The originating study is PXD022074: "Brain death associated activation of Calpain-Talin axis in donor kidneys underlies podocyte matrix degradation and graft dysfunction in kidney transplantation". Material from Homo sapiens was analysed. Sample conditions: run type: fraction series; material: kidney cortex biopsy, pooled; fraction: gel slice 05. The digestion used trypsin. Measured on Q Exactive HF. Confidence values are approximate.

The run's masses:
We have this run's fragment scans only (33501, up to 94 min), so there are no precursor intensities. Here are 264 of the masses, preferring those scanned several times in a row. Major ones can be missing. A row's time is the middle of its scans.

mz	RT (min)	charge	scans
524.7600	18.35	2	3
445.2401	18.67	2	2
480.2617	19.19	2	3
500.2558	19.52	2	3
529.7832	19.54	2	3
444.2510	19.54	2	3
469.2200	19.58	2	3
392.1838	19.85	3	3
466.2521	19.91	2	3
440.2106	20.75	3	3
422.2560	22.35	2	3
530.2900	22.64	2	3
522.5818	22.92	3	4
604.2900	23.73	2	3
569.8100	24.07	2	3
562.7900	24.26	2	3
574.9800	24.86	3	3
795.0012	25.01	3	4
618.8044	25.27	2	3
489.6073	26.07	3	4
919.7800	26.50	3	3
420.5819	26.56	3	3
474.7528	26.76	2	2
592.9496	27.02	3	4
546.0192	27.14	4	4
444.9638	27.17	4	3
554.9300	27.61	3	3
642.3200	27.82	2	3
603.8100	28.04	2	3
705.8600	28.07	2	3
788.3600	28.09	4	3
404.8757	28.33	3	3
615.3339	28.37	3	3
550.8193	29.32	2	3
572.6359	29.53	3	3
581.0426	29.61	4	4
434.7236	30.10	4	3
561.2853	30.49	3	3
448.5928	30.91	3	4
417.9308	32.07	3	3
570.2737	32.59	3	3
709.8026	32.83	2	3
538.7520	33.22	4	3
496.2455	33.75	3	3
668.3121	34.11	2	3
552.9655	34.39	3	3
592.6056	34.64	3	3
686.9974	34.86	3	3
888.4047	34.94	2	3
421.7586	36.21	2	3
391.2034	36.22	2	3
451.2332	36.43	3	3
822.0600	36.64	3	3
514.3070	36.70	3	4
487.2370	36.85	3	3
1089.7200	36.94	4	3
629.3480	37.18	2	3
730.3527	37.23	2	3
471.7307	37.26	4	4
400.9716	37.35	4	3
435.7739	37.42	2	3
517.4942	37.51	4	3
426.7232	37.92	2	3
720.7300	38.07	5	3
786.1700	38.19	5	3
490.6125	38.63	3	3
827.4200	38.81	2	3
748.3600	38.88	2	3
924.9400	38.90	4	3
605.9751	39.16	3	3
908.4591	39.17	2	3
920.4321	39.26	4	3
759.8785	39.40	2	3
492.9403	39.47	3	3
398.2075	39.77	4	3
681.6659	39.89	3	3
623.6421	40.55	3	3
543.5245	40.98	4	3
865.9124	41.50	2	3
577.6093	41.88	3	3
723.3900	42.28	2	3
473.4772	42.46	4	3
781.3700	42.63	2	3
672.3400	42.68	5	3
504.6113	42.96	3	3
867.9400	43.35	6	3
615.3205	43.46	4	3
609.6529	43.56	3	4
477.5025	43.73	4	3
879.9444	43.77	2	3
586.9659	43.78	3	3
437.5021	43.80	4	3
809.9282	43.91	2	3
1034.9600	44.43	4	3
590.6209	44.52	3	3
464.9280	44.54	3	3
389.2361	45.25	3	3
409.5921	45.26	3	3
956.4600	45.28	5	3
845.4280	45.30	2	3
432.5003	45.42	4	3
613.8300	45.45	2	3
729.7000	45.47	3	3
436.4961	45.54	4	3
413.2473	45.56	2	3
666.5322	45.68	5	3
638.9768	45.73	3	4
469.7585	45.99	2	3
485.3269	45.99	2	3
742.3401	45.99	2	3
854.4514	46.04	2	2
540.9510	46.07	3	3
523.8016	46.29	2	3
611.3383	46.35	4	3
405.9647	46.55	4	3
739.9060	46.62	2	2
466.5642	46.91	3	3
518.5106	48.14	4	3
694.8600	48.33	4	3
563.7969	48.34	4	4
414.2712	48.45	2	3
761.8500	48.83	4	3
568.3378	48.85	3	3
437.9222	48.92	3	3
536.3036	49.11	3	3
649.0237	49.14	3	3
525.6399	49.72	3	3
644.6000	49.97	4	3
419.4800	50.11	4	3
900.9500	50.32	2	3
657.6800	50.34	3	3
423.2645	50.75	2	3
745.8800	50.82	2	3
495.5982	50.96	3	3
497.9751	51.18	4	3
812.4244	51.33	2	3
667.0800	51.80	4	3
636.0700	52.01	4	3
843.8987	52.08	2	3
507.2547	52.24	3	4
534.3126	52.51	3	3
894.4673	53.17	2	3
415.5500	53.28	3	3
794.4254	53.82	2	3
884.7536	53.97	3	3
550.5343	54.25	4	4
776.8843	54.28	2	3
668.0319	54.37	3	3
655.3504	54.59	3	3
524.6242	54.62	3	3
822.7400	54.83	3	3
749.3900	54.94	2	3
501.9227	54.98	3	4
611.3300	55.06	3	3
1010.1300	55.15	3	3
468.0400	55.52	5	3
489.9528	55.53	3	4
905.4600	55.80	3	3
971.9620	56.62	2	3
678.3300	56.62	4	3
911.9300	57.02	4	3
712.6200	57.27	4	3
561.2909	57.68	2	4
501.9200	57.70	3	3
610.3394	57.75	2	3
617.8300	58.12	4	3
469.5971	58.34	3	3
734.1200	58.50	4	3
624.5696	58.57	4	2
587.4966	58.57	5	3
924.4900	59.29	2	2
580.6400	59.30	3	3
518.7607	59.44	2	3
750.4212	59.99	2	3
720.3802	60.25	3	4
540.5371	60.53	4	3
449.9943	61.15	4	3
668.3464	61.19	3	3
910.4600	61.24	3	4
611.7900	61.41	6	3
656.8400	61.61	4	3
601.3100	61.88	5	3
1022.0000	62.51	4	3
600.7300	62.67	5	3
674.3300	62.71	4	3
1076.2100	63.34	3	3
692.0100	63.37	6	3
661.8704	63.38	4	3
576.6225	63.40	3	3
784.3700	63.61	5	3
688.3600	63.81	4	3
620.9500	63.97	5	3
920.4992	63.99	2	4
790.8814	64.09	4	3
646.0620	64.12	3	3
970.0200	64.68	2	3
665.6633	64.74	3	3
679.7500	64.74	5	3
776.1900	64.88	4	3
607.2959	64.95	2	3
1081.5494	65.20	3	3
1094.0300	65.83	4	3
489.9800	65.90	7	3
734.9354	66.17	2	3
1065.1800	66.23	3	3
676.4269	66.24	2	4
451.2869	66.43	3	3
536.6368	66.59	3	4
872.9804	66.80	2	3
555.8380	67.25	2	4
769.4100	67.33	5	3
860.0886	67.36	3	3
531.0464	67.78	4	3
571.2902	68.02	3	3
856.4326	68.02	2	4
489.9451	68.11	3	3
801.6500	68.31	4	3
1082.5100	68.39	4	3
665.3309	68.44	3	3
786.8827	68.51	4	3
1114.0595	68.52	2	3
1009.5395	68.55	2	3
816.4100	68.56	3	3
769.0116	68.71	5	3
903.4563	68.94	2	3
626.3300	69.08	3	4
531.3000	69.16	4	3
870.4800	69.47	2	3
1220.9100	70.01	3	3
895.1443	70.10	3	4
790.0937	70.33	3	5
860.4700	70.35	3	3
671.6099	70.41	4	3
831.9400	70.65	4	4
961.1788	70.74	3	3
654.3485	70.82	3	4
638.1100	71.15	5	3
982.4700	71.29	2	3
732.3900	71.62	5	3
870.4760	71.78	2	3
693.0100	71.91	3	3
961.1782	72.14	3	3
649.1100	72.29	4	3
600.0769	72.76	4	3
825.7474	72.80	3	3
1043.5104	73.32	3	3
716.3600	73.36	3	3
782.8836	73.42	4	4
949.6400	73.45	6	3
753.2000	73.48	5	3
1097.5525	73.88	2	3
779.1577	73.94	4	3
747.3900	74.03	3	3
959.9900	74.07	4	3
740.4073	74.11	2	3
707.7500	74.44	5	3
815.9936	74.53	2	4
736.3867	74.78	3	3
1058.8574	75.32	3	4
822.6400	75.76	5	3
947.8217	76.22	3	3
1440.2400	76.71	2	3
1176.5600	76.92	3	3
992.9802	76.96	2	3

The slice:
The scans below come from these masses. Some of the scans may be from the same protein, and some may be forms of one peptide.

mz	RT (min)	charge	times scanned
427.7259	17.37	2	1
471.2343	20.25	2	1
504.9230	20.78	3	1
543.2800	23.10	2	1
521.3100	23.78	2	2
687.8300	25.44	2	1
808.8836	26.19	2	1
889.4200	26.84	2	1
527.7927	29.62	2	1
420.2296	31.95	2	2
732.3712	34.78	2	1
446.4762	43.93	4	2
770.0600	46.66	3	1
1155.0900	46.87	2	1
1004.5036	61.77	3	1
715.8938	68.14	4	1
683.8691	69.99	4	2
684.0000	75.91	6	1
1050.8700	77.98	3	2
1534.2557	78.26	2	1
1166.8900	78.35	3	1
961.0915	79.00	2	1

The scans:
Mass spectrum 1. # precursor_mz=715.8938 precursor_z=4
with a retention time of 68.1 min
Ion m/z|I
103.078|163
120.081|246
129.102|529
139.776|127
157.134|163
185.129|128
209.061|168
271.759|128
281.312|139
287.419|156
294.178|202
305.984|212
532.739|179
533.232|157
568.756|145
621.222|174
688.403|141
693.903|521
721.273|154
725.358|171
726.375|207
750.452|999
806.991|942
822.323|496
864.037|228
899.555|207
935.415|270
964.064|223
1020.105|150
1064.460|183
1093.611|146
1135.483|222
Interpreted peaks:
294.178,y(2) +FK
693.903,y(12)^2+
750.452,y(13)^2+ +L
806.991,y(14)^2+ +L
1020.105,y(18)^2+
721.273,b(6)
822.323,b(7) +T
935.415,b(8) +L
1064.460,b(9) +E
532.739,b(9)^2+
1135.483,b(10) +A
129.102,y(1)-H2O
157.134,int. AL-CO
185.129,int. AL
120.081,F immonium
Rank 1: KTC(+57.02)ESDTLEALLLTASERPKPLLFK
Assignment confidence: highly likely
Not ruled out: none close
Source protein: UDP-glucose:glycoprotein glucosyltransferase 1 (UGGT1, Q9NYU2)

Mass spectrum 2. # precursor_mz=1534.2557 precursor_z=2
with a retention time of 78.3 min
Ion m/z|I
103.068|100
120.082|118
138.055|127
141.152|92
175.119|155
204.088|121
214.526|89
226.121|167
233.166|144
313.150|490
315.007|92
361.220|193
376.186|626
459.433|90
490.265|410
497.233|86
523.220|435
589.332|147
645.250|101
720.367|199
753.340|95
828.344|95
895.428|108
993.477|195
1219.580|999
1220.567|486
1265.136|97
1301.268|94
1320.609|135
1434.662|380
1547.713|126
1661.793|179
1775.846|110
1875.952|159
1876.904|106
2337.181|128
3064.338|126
Interpreted peaks:
175.119,y(1) +R
361.220,y(3) +SV
490.265,y(4) +E
589.332,y(5) +V
720.367,y(6) +M
993.477,y(8) +SW
1219.580,y(10) +PE
1320.609,y(11) +T
1434.662,y(12) +N
1661.793,y(14) +NL
1875.952,y(16) +TL
376.186,b(3) +FLD
523.220,b(4) +M(+15.99)
233.166,a(2)
226.121,int. PQ
313.150,int. PQS
120.082,F immonium
Rank 1: FLDM(+15.99)PQSPLFTLNLNTPESWMVESVR
Assignment confidence: almost certain
Not ruled out: none close
Source protein: UDP-glucose:glycoprotein glucosyltransferase 1 (UGGT1, Q9NYU2)

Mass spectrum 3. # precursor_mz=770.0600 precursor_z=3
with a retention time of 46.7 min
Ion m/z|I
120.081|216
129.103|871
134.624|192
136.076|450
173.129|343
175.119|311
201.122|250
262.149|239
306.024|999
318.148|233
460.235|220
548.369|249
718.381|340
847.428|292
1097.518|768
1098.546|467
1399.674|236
Interpreted peaks:
175.119,y(1) +R
262.149,y(2) +S
718.381,y(6)
847.428,y(7) +E
1097.518,y(9) +SY
201.122,b(2) +IS
1098.546,b(10)
173.129,a(2)
136.076,Y immonium
Rank 1: ISMINNPAKEISYENTQISR
Assignment confidence: highly likely
Not ruled out: none close
Source protein: UDP-glucose:glycoprotein glucosyltransferase 1 (UGGT1, Q9NYU2)

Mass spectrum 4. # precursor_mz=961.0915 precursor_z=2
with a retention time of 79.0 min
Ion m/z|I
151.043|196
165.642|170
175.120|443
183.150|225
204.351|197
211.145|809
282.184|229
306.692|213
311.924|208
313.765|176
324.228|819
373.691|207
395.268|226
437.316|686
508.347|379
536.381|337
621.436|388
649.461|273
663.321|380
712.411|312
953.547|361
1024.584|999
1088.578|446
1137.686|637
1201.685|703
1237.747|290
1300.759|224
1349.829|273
Interpreted peaks:
175.120,y(1) +R
663.321,y(5)
1088.578,y(9)
1201.685,y(10) +L
1300.759,y(11) +V
282.184,b(3) +LAP
395.268,b(4) +L
508.347,b(5) +L
621.436,b(6) +L
712.411,y(6)-CH4SO
1137.686,y(10)-CH4SO
1349.829,y(12)-CH4SO
324.228,int. PLL
437.316,int. PLLL
536.381,int. PLLLV
Rank 1: LAPLLLVLAQLINM(+15.99)NLR
Assignment confidence: almost certain
Not ruled out: none close
Source protein: UDP-glucose:glycoprotein glucosyltransferase 1 (UGGT1, Q9NYU2)

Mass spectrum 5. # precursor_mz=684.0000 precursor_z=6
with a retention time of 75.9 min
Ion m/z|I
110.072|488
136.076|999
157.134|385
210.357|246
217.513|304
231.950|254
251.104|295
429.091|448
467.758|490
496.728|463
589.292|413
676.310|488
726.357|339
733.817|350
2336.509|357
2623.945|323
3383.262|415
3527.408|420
Interpreted peaks:
589.292,y(5)
726.357,y(6) +H
496.728,y(8)^2+ +HE
676.310,y(11)^2+ +MID
733.817,y(12)^2+ +D
467.758,b(8)^2+
110.072,H immonium
136.076,Y immonium
Rank 1: KHQVLEQALADYAQTIHQLAASSQDMIDHEHPESTR as its M+1 isotope
Assignment confidence: less likely
Not ruled out: KHQVLEQALADYAQTIHQLAASSQ(+0.98)DMIDHEHPESTR, less likely; KHQVLEQALADYAQTIHQ(+0.98)LAASSQDMIDHEHPESTR, less likely; KHQVLEQALADYAQ(+0.98)TIHQLAASSQDMIDHEHPESTR, less likely
The 1 Da shift has two readings: isotope or deamidation.
Source protein: Spectrin beta chain, non-erythrocytic 2 (SPTBN2, O15020), if the peptide is right

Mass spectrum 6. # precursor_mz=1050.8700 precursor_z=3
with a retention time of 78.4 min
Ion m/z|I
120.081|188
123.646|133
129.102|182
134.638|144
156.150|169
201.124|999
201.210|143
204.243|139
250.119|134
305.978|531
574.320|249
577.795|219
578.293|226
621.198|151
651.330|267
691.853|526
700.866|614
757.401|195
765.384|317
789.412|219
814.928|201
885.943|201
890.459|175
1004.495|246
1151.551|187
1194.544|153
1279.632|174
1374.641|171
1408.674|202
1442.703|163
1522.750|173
Interpreted peaks:
574.320,y(5)
789.412,y(7) +SQ
890.459,y(8) +T
1004.495,y(9) +N
1279.632,y(11) +QF
1408.674,y(12) +E
691.853,b(12)^2+
765.384,b(13)^2+ +F
814.928,b(14)^2+ +V
129.102,y(1)-H2O
201.124,a(2)
120.081,F immonium
Rank 1: DLPTSFVKEIHDFVLEQFNTSQGELQK as its M+1 isotope
Assignment confidence: highly likely
Not ruled out: none close
Source protein: Phosphatidylinositol 4-kinase alpha (PI4KA, P42356)

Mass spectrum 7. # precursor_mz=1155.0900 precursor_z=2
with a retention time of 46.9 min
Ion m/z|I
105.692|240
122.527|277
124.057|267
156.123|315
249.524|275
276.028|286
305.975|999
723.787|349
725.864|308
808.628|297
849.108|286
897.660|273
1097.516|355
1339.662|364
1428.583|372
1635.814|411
Interpreted peaks:
1097.516,y(9)
1339.662,y(11) +EI
1635.814,y(14) +PAK
725.864,y(12)-NH3^2+
Rank 1: ISMINNPAKEISYENTQISR as its M+1 isotope
Assignment confidence: about even
Not ruled out: none close
Source protein: UDP-glucose:glycoprotein glucosyltransferase 1 (UGGT1, Q9NYU2), if the peptide is right

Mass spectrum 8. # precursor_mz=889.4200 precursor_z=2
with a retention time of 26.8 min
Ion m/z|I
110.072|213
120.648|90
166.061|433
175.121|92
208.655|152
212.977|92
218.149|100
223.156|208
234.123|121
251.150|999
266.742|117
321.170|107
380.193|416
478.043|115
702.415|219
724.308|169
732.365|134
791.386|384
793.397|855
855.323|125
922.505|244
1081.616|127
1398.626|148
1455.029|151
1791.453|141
Interpreted peaks: no assignments
Rank 1: unassigned

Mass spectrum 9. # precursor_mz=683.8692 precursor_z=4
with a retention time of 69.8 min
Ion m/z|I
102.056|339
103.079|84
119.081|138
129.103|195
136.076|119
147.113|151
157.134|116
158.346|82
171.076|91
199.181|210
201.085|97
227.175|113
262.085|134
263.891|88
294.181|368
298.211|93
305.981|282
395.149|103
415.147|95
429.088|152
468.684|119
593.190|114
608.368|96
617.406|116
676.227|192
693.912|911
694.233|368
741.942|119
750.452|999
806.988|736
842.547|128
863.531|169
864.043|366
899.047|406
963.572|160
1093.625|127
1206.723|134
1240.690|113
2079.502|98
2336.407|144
Compared with scan 1, the neutral mass is about 128.10 Da lighter. Shared peaks include that scan's y(2), y(12)^2+, y(13)^2+ and y(14)^2+. Moved by the same mass: scan 1's b(7) to 694.233 (b(6) here).
Interpreted peaks:
147.113,y(1) +K
294.181,y(2) +F
617.406,y(5) +PLL
842.547,y(7) +PK
693.912,y(12)^2+
750.452,y(13)^2+ +L
806.988,y(14)^2+ +L
863.531,y(15)^2+ +L
899.047,y(16)^2+ +A
963.572,y(17)^2+ +E
262.085,b(2) +TC(+57.02)
593.190,b(5) +ESD
694.233,b(6) +T
129.103,y(1)-H2O
741.942,y(13)-NH3^2+
676.227,b(6)-H2O
199.181,int. LL-CO
201.085,int. EA
227.175,int. LL
298.211,int. ALL
102.056,E immonium
Rank 1: TC(+57.02)ESDTLEALLLTASERPKPLLFK
Assignment confidence: almost certain
Not ruled out: none close
Source protein: UDP-glucose:glycoprotein glucosyltransferase 1 (UGGT1, Q9NYU2)

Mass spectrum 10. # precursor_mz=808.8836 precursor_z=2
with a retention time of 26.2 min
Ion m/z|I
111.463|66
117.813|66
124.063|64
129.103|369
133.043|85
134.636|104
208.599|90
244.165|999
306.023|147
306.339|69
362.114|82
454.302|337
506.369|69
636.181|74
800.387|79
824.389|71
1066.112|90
Interpreted peaks:
244.165,y(2) +PK
454.302,y(4) +PL
362.114,b(3) +NSC(+57.02)
129.103,y(1)-H2O
133.043,C(cam) immonium
Rank 1: NSC(+57.02)AADDKATEPLPK
Assignment confidence: about even
Not ruled out: none close
Source protein: Glycine amidinotransferase, mitochondrial (GATM, P50440), if the peptide is right

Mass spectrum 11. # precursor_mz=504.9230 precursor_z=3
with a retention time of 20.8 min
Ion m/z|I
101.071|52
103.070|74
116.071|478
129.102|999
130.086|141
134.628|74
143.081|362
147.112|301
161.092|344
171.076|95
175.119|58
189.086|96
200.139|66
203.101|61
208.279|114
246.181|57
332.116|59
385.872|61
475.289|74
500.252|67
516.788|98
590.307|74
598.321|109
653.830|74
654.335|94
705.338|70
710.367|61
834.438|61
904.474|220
Interpreted peaks:
147.112,y(1) +K
246.181,y(2) +V
475.289,y(4) +TQ
590.307,y(5) +D
705.338,y(6) +D
904.474,y(8) +AK
516.788,y(9)^2+ +K
598.321,y(10)^2+ +Y
189.086,b(2) +ST
129.102,y(1)-H2O
130.086,y(1)-NH3
653.830,y(11)-H2O^2+
654.335,y(11)-NH3^2+
171.076,b(2)-H2O
161.092,a(2)
200.139,int. KA
101.071,Q immonium
Rank 1: STEYKAKDDTQVK
Assignment confidence: almost certain
Not ruled out: none close
Source protein: UDP-glucose:glycoprotein glucosyltransferase 1 (UGGT1, Q9NYU2)

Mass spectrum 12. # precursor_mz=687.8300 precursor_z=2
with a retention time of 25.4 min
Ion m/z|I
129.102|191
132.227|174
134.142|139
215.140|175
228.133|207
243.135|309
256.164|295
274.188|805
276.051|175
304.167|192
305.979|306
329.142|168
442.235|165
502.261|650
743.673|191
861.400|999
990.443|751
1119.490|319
Interpreted peaks:
502.261,y(4)
861.400,y(8)
990.443,y(9) +E
1119.490,y(10) +E
256.164,b(3) +AAL
215.140,int. LE-CO
243.135,int. LE
Rank 1: AALEEGSSQPTER
Assignment confidence: highly likely
Not ruled out: none close
Source protein: Gamma-tubulin complex component 6 (TUBGCP6, Q96RT7)

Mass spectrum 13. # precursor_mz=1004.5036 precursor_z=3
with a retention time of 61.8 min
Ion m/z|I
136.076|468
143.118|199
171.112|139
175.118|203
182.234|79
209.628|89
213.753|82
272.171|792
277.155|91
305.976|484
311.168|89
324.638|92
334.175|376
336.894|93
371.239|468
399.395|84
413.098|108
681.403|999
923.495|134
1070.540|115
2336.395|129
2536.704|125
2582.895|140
Interpreted peaks:
175.118,y(1) +R
272.171,y(2) +P
371.239,y(3) +V
681.403,y(6) +PNV
923.495,y(8) +NQ
1070.540,y(9) +M(+15.99)
171.112,b(2) +AV
334.175,b(3) +Y
143.118,a(2)
277.155,int. YL
311.168,int. PNV
136.076,Y immonium
Rank 1: AVYLGELPHDQDVVEYIM(+15.99)NQPNVVPR
Assignment confidence: highly likely
Not ruled out: none close
Source protein: UDP-glucose:glycoprotein glucosyltransferase 1 (UGGT1, Q9NYU2)

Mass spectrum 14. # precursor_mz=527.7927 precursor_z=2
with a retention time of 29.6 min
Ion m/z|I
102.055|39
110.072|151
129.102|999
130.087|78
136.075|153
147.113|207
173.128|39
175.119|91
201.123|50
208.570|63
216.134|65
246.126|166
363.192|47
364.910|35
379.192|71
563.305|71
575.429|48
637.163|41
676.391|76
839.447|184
Interpreted peaks:
147.113,y(1) +K
363.192,y(3) +SE
563.305,y(5) +SL
676.391,y(6) +I
839.447,y(7) +Y
216.134,b(2) +SK
379.192,b(3) +Y
129.102,y(1)-H2O
130.087,y(1)-NH3
102.055,E immonium
136.075,Y immonium
Rank 1: SKYISLSEK
Assignment confidence: almost certain
Not ruled out: none close
Source protein: Phosphatidylinositol 4-kinase alpha (PI4KA, P42356)

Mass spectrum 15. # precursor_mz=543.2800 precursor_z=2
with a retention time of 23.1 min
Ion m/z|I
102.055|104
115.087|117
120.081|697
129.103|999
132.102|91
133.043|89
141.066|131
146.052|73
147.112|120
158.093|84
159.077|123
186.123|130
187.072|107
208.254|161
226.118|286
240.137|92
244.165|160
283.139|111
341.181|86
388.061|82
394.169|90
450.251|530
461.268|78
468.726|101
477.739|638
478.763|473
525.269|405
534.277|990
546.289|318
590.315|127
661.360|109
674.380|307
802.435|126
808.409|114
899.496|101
Interpreted peaks:
132.102,y(1) +L
546.289,y(4) +REE
674.380,y(5) +K
802.435,y(6) +Q
899.496,y(7) +P
450.251,y(7)^2+
478.763,y(8)^2+ +G
187.072,b(2) +EG
477.739,b(8)^2+
394.169,b(4)-H2O
468.726,b(8)-H2O^2+
102.055,a(1)
159.077,a(2)
534.277,precursor-H2O^2+
226.118,int. PQ
283.139,int. GPQ
Rank 1: EGPQKREEL
Assignment confidence: highly likely
Not ruled out: none close
Source protein: UDP-glucose:glycoprotein glucosyltransferase 1 (UGGT1, Q9NYU2)

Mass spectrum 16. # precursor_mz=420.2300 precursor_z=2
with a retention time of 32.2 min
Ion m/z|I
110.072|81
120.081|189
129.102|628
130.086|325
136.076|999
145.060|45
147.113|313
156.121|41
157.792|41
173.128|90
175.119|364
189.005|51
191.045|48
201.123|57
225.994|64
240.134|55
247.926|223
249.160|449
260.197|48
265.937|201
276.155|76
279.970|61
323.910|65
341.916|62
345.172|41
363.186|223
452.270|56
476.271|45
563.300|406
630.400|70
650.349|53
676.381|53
Against scan 14, this peptide measures about 215.13 Da lighter. Shared peaks include that scan's y(1), y(3), y(5) and y(6).
Interpreted peaks:
147.113,y(1) +K
276.155,y(2) +E
363.186,y(3) +S
476.271,y(4) +L
563.300,y(5) +S
676.381,y(6) +I
129.102,y(1)-H2O
130.086,y(1)-NH3
345.172,y(3)-H2O
249.160,a(2)
173.128,int. IS-CO
201.123,int. IS
136.076,Y immonium
Rank 1: YISLSEK
Assignment confidence: almost certain
Not ruled out: none close
Source protein: Phosphatidylinositol 4-kinase alpha (PI4KA, P42356) (or a close relative)

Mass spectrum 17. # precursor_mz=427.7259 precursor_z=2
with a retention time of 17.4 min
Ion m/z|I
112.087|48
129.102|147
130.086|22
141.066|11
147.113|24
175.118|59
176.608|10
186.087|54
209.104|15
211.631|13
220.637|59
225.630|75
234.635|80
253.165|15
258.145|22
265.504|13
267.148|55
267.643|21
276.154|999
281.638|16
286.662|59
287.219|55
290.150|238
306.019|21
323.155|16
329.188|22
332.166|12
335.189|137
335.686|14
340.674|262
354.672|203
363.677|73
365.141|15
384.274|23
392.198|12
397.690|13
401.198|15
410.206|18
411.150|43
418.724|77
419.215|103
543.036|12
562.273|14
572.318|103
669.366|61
Interpreted peaks:
175.118,y(1) +R
290.150,y(2) +D
572.318,y(5) +PGK
286.662,y(5)^2+
669.366,y(6) +P
335.189,y(6)^2+
186.087,b(2) +AN
340.674,b(7)^2+
418.724,precursor-H2O^2+
419.215,precursor-NH3^2+
112.087,R-NH3 immonium
Rank 1: ANPPGKDR
Assignment confidence: highly likely
Not ruled out: none close
Source protein: Spectrin beta chain, non-erythrocytic 2 (SPTBN2, O15020)

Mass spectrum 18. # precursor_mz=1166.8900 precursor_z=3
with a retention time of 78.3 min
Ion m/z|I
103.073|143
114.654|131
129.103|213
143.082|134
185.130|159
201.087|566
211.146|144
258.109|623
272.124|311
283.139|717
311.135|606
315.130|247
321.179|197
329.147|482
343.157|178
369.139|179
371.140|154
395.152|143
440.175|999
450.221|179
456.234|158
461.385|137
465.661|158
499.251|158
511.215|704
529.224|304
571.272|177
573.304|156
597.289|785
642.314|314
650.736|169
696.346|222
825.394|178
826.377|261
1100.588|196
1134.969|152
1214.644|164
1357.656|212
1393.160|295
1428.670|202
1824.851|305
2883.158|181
Interpreted peaks:
321.179,y(3) +SSK
450.221,y(4) +E
597.289,y(5) +F
696.346,y(6) +V
825.394,y(7) +E
258.109,b(3) +EGA
329.147,b(4) +A
529.224,b(6) +EA
642.314,b(7) +L
129.103,y(1)-H2O
311.135,b(4)-H2O
440.175,b(5)-H2O
511.215,b(6)-H2O
143.082,int. AA
185.130,int. AL
201.087,int. AE
272.124,int. AAE
315.130,int. AGAD
Rank 1: EGAAEALAAGADIAEFSVGGM(+15.99)DFSLFKEVFESSK as its M+2 isotope
Assignment confidence: highly likely
Not ruled out: none close
Source protein: UDP-glucose:glycoprotein glucosyltransferase 1 (UGGT1, Q9NYU2)

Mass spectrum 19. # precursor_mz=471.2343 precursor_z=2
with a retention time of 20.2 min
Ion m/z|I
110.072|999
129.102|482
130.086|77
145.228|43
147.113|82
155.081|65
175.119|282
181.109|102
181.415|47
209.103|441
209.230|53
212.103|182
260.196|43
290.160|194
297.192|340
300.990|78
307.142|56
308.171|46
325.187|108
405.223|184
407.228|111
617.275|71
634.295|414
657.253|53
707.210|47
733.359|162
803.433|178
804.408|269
Interpreted peaks:
175.119,y(1) +R
634.295,y(5)
733.359,y(6) +V
804.408,y(7) +A
209.103,b(2) +HA
308.171,b(3) +V
405.223,b(4) +P
617.275,y(5)-NH3
290.160,b(3)-H2O
181.109,a(2)
110.072,H immonium
Rank 1: HAVPC(+57.02)TTR
Assignment confidence: almost certain
Not ruled out: none close
Source protein: Membrane-associated guanylate kinase, WW and PDZ domain-containing protein 1 (MAGI1, Q96QZ7)

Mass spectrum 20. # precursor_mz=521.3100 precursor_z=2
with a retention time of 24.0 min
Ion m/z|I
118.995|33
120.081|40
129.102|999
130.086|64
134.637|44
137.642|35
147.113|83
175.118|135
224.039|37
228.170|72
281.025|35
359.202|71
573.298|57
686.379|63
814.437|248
Interpreted peaks:
175.118,y(1) +R
359.202,y(3) +SP
573.298,y(5) +VD
686.379,y(6) +I
814.437,y(7) +Q
228.170,b(2) +VK
Rank 1: VKQIVDSPR
Assignment confidence: highly likely
Not ruled out: none close
Source protein: Membrane-associated guanylate kinase, WW and PDZ domain-containing protein 1 (MAGI1, Q96QZ7)

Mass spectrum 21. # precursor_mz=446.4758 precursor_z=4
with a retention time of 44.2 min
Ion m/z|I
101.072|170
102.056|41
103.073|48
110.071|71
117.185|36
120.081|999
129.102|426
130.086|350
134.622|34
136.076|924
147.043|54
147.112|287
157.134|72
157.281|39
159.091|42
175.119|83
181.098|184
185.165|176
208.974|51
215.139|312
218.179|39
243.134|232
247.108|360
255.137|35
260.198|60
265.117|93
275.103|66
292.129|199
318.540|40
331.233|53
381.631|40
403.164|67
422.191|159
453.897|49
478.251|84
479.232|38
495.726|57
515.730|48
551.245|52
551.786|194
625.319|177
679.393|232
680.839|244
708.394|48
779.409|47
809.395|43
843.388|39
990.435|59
Interpreted peaks:
147.112,y(1) +K
260.198,y(2) +I
331.233,y(3) +A
478.251,y(8)^2+
551.786,y(9)^2+ +F
625.319,y(10)^2+ +F
243.134,b(2) +IE
129.102,y(1)-H2O
130.086,y(1)-NH3
680.839,y(11)-NH3^2+
215.139,a(2)
292.129,int. YQ
101.072,Q immonium
102.056,E immonium
110.071,H immonium
120.081,F immonium
136.076,Y immonium
Rank 1: IEYQFFEDRHSAIK
Assignment confidence: almost certain
Not ruled out: none close
Source protein: UDP-glucose:glycoprotein glucosyltransferase 1 (UGGT1, Q9NYU2)

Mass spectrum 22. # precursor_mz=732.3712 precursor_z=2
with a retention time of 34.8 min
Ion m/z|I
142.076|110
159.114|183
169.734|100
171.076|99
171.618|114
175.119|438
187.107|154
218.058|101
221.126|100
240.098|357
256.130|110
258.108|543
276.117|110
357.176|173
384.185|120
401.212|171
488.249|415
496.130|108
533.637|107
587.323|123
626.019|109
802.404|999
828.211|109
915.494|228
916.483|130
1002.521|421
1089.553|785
Interpreted peaks:
175.119,y(1) +R
401.212,y(3) +PE
488.249,y(4) +S
587.323,y(5) +V
802.404,y(7) +SQ
915.494,y(8) +I
1002.521,y(9) +S
1089.553,y(10) +S
276.117,b(3) +TSS
384.185,y(3)-NH3
171.076,b(2)-H2O
258.108,b(3)-H2O
357.176,b(4)-H2O
159.114,int. SV-CO
187.107,int. SV
Rank 1: TSSVSSISQVSPER
Assignment confidence: almost certain
Not ruled out: none close
Source protein: Phosphatidylinositol 4-kinase alpha (PI4KA, P42356)

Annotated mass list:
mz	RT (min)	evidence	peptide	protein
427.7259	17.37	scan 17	ANPPGKDR	SPTBN2
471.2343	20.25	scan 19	HAVPC(+57.02)TTR	MAGI1
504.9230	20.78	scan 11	STEYKAKDDTQVK	UGGT1
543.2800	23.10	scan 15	EGPQKREEL	UGGT1
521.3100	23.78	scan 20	VKQIVDSPR	MAGI1
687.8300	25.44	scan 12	AALEEGSSQPTER	TUBGCP6
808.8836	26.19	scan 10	NSC(+57.02)AADDKATEPLPK (uncertain)	GATM, if the peptide is right
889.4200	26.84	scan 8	unknown	-
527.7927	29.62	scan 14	SKYISLSEK	PI4KA
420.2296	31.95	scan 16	YISLSEK	PI4KA (or a close relative)
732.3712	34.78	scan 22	TSSVSSISQVSPER	PI4KA
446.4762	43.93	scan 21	IEYQFFEDRHSAIK	UGGT1
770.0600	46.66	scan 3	ISMINNPAKEISYENTQISR	UGGT1
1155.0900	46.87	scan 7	ISMINNPAKEISYENTQISR as its M+1 isotope (uncertain)	UGGT1, if the peptide is right
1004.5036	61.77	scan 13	AVYLGELPHDQDVVEYIM(+15.99)NQPNVVPR	UGGT1
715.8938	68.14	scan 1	KTC(+57.02)ESDTLEALLLTASERPKPLLFK	UGGT1
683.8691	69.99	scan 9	TC(+57.02)ESDTLEALLLTASERPKPLLFK	UGGT1
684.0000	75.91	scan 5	KHQVLEQALADYAQTIHQLAASSQDMIDHEHPESTR as its M+1 isotope (only a guess)	SPTBN2, if the peptide is right
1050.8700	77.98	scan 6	DLPTSFVKEIHDFVLEQFNTSQGELQK as its M+1 isotope	PI4KA
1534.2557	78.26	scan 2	FLDM(+15.99)PQSPLFTLNLNTPESWMVESVR	UGGT1
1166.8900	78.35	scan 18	EGAAEALAAGADIAEFSVGGM(+15.99)DFSLFKEVFESSK as its M+2 isotope	UGGT1
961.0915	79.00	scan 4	LAPLLLVLAQLINM(+15.99)NLR	UGGT1

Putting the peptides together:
- Scans 1, 2, 3, 4, 9, 11, 13, 15, 18 and 21: 10 peptides of UDP-glucose:glycoprotein glucosyltransferase 1 (UGGT1, Q9NYU2). These scans cover residues 157-181, 252-264, 669-694, 793-812, 836-869, 964-977, 1003-1019, 1061-1086 and 1547-1555 of its 1555 residues. Scan 7 may belong here too.
- Scans 6, 14, 16 and 22: 4 peptides of Phosphatidylinositol 4-kinase alpha (PI4KA, P42356). These scans cover residues 255-268, 390-416 and 1530-1538 of its 2102 residues. 1 of the peptides could also come from a close relative.
- Scans 19 and 20: 2 peptides of Membrane-associated guanylate kinase, WW and PDZ domain-containing protein 1 (MAGI1, Q96QZ7). These scans cover residues 140-147 and 668-676 of its 1491 residues.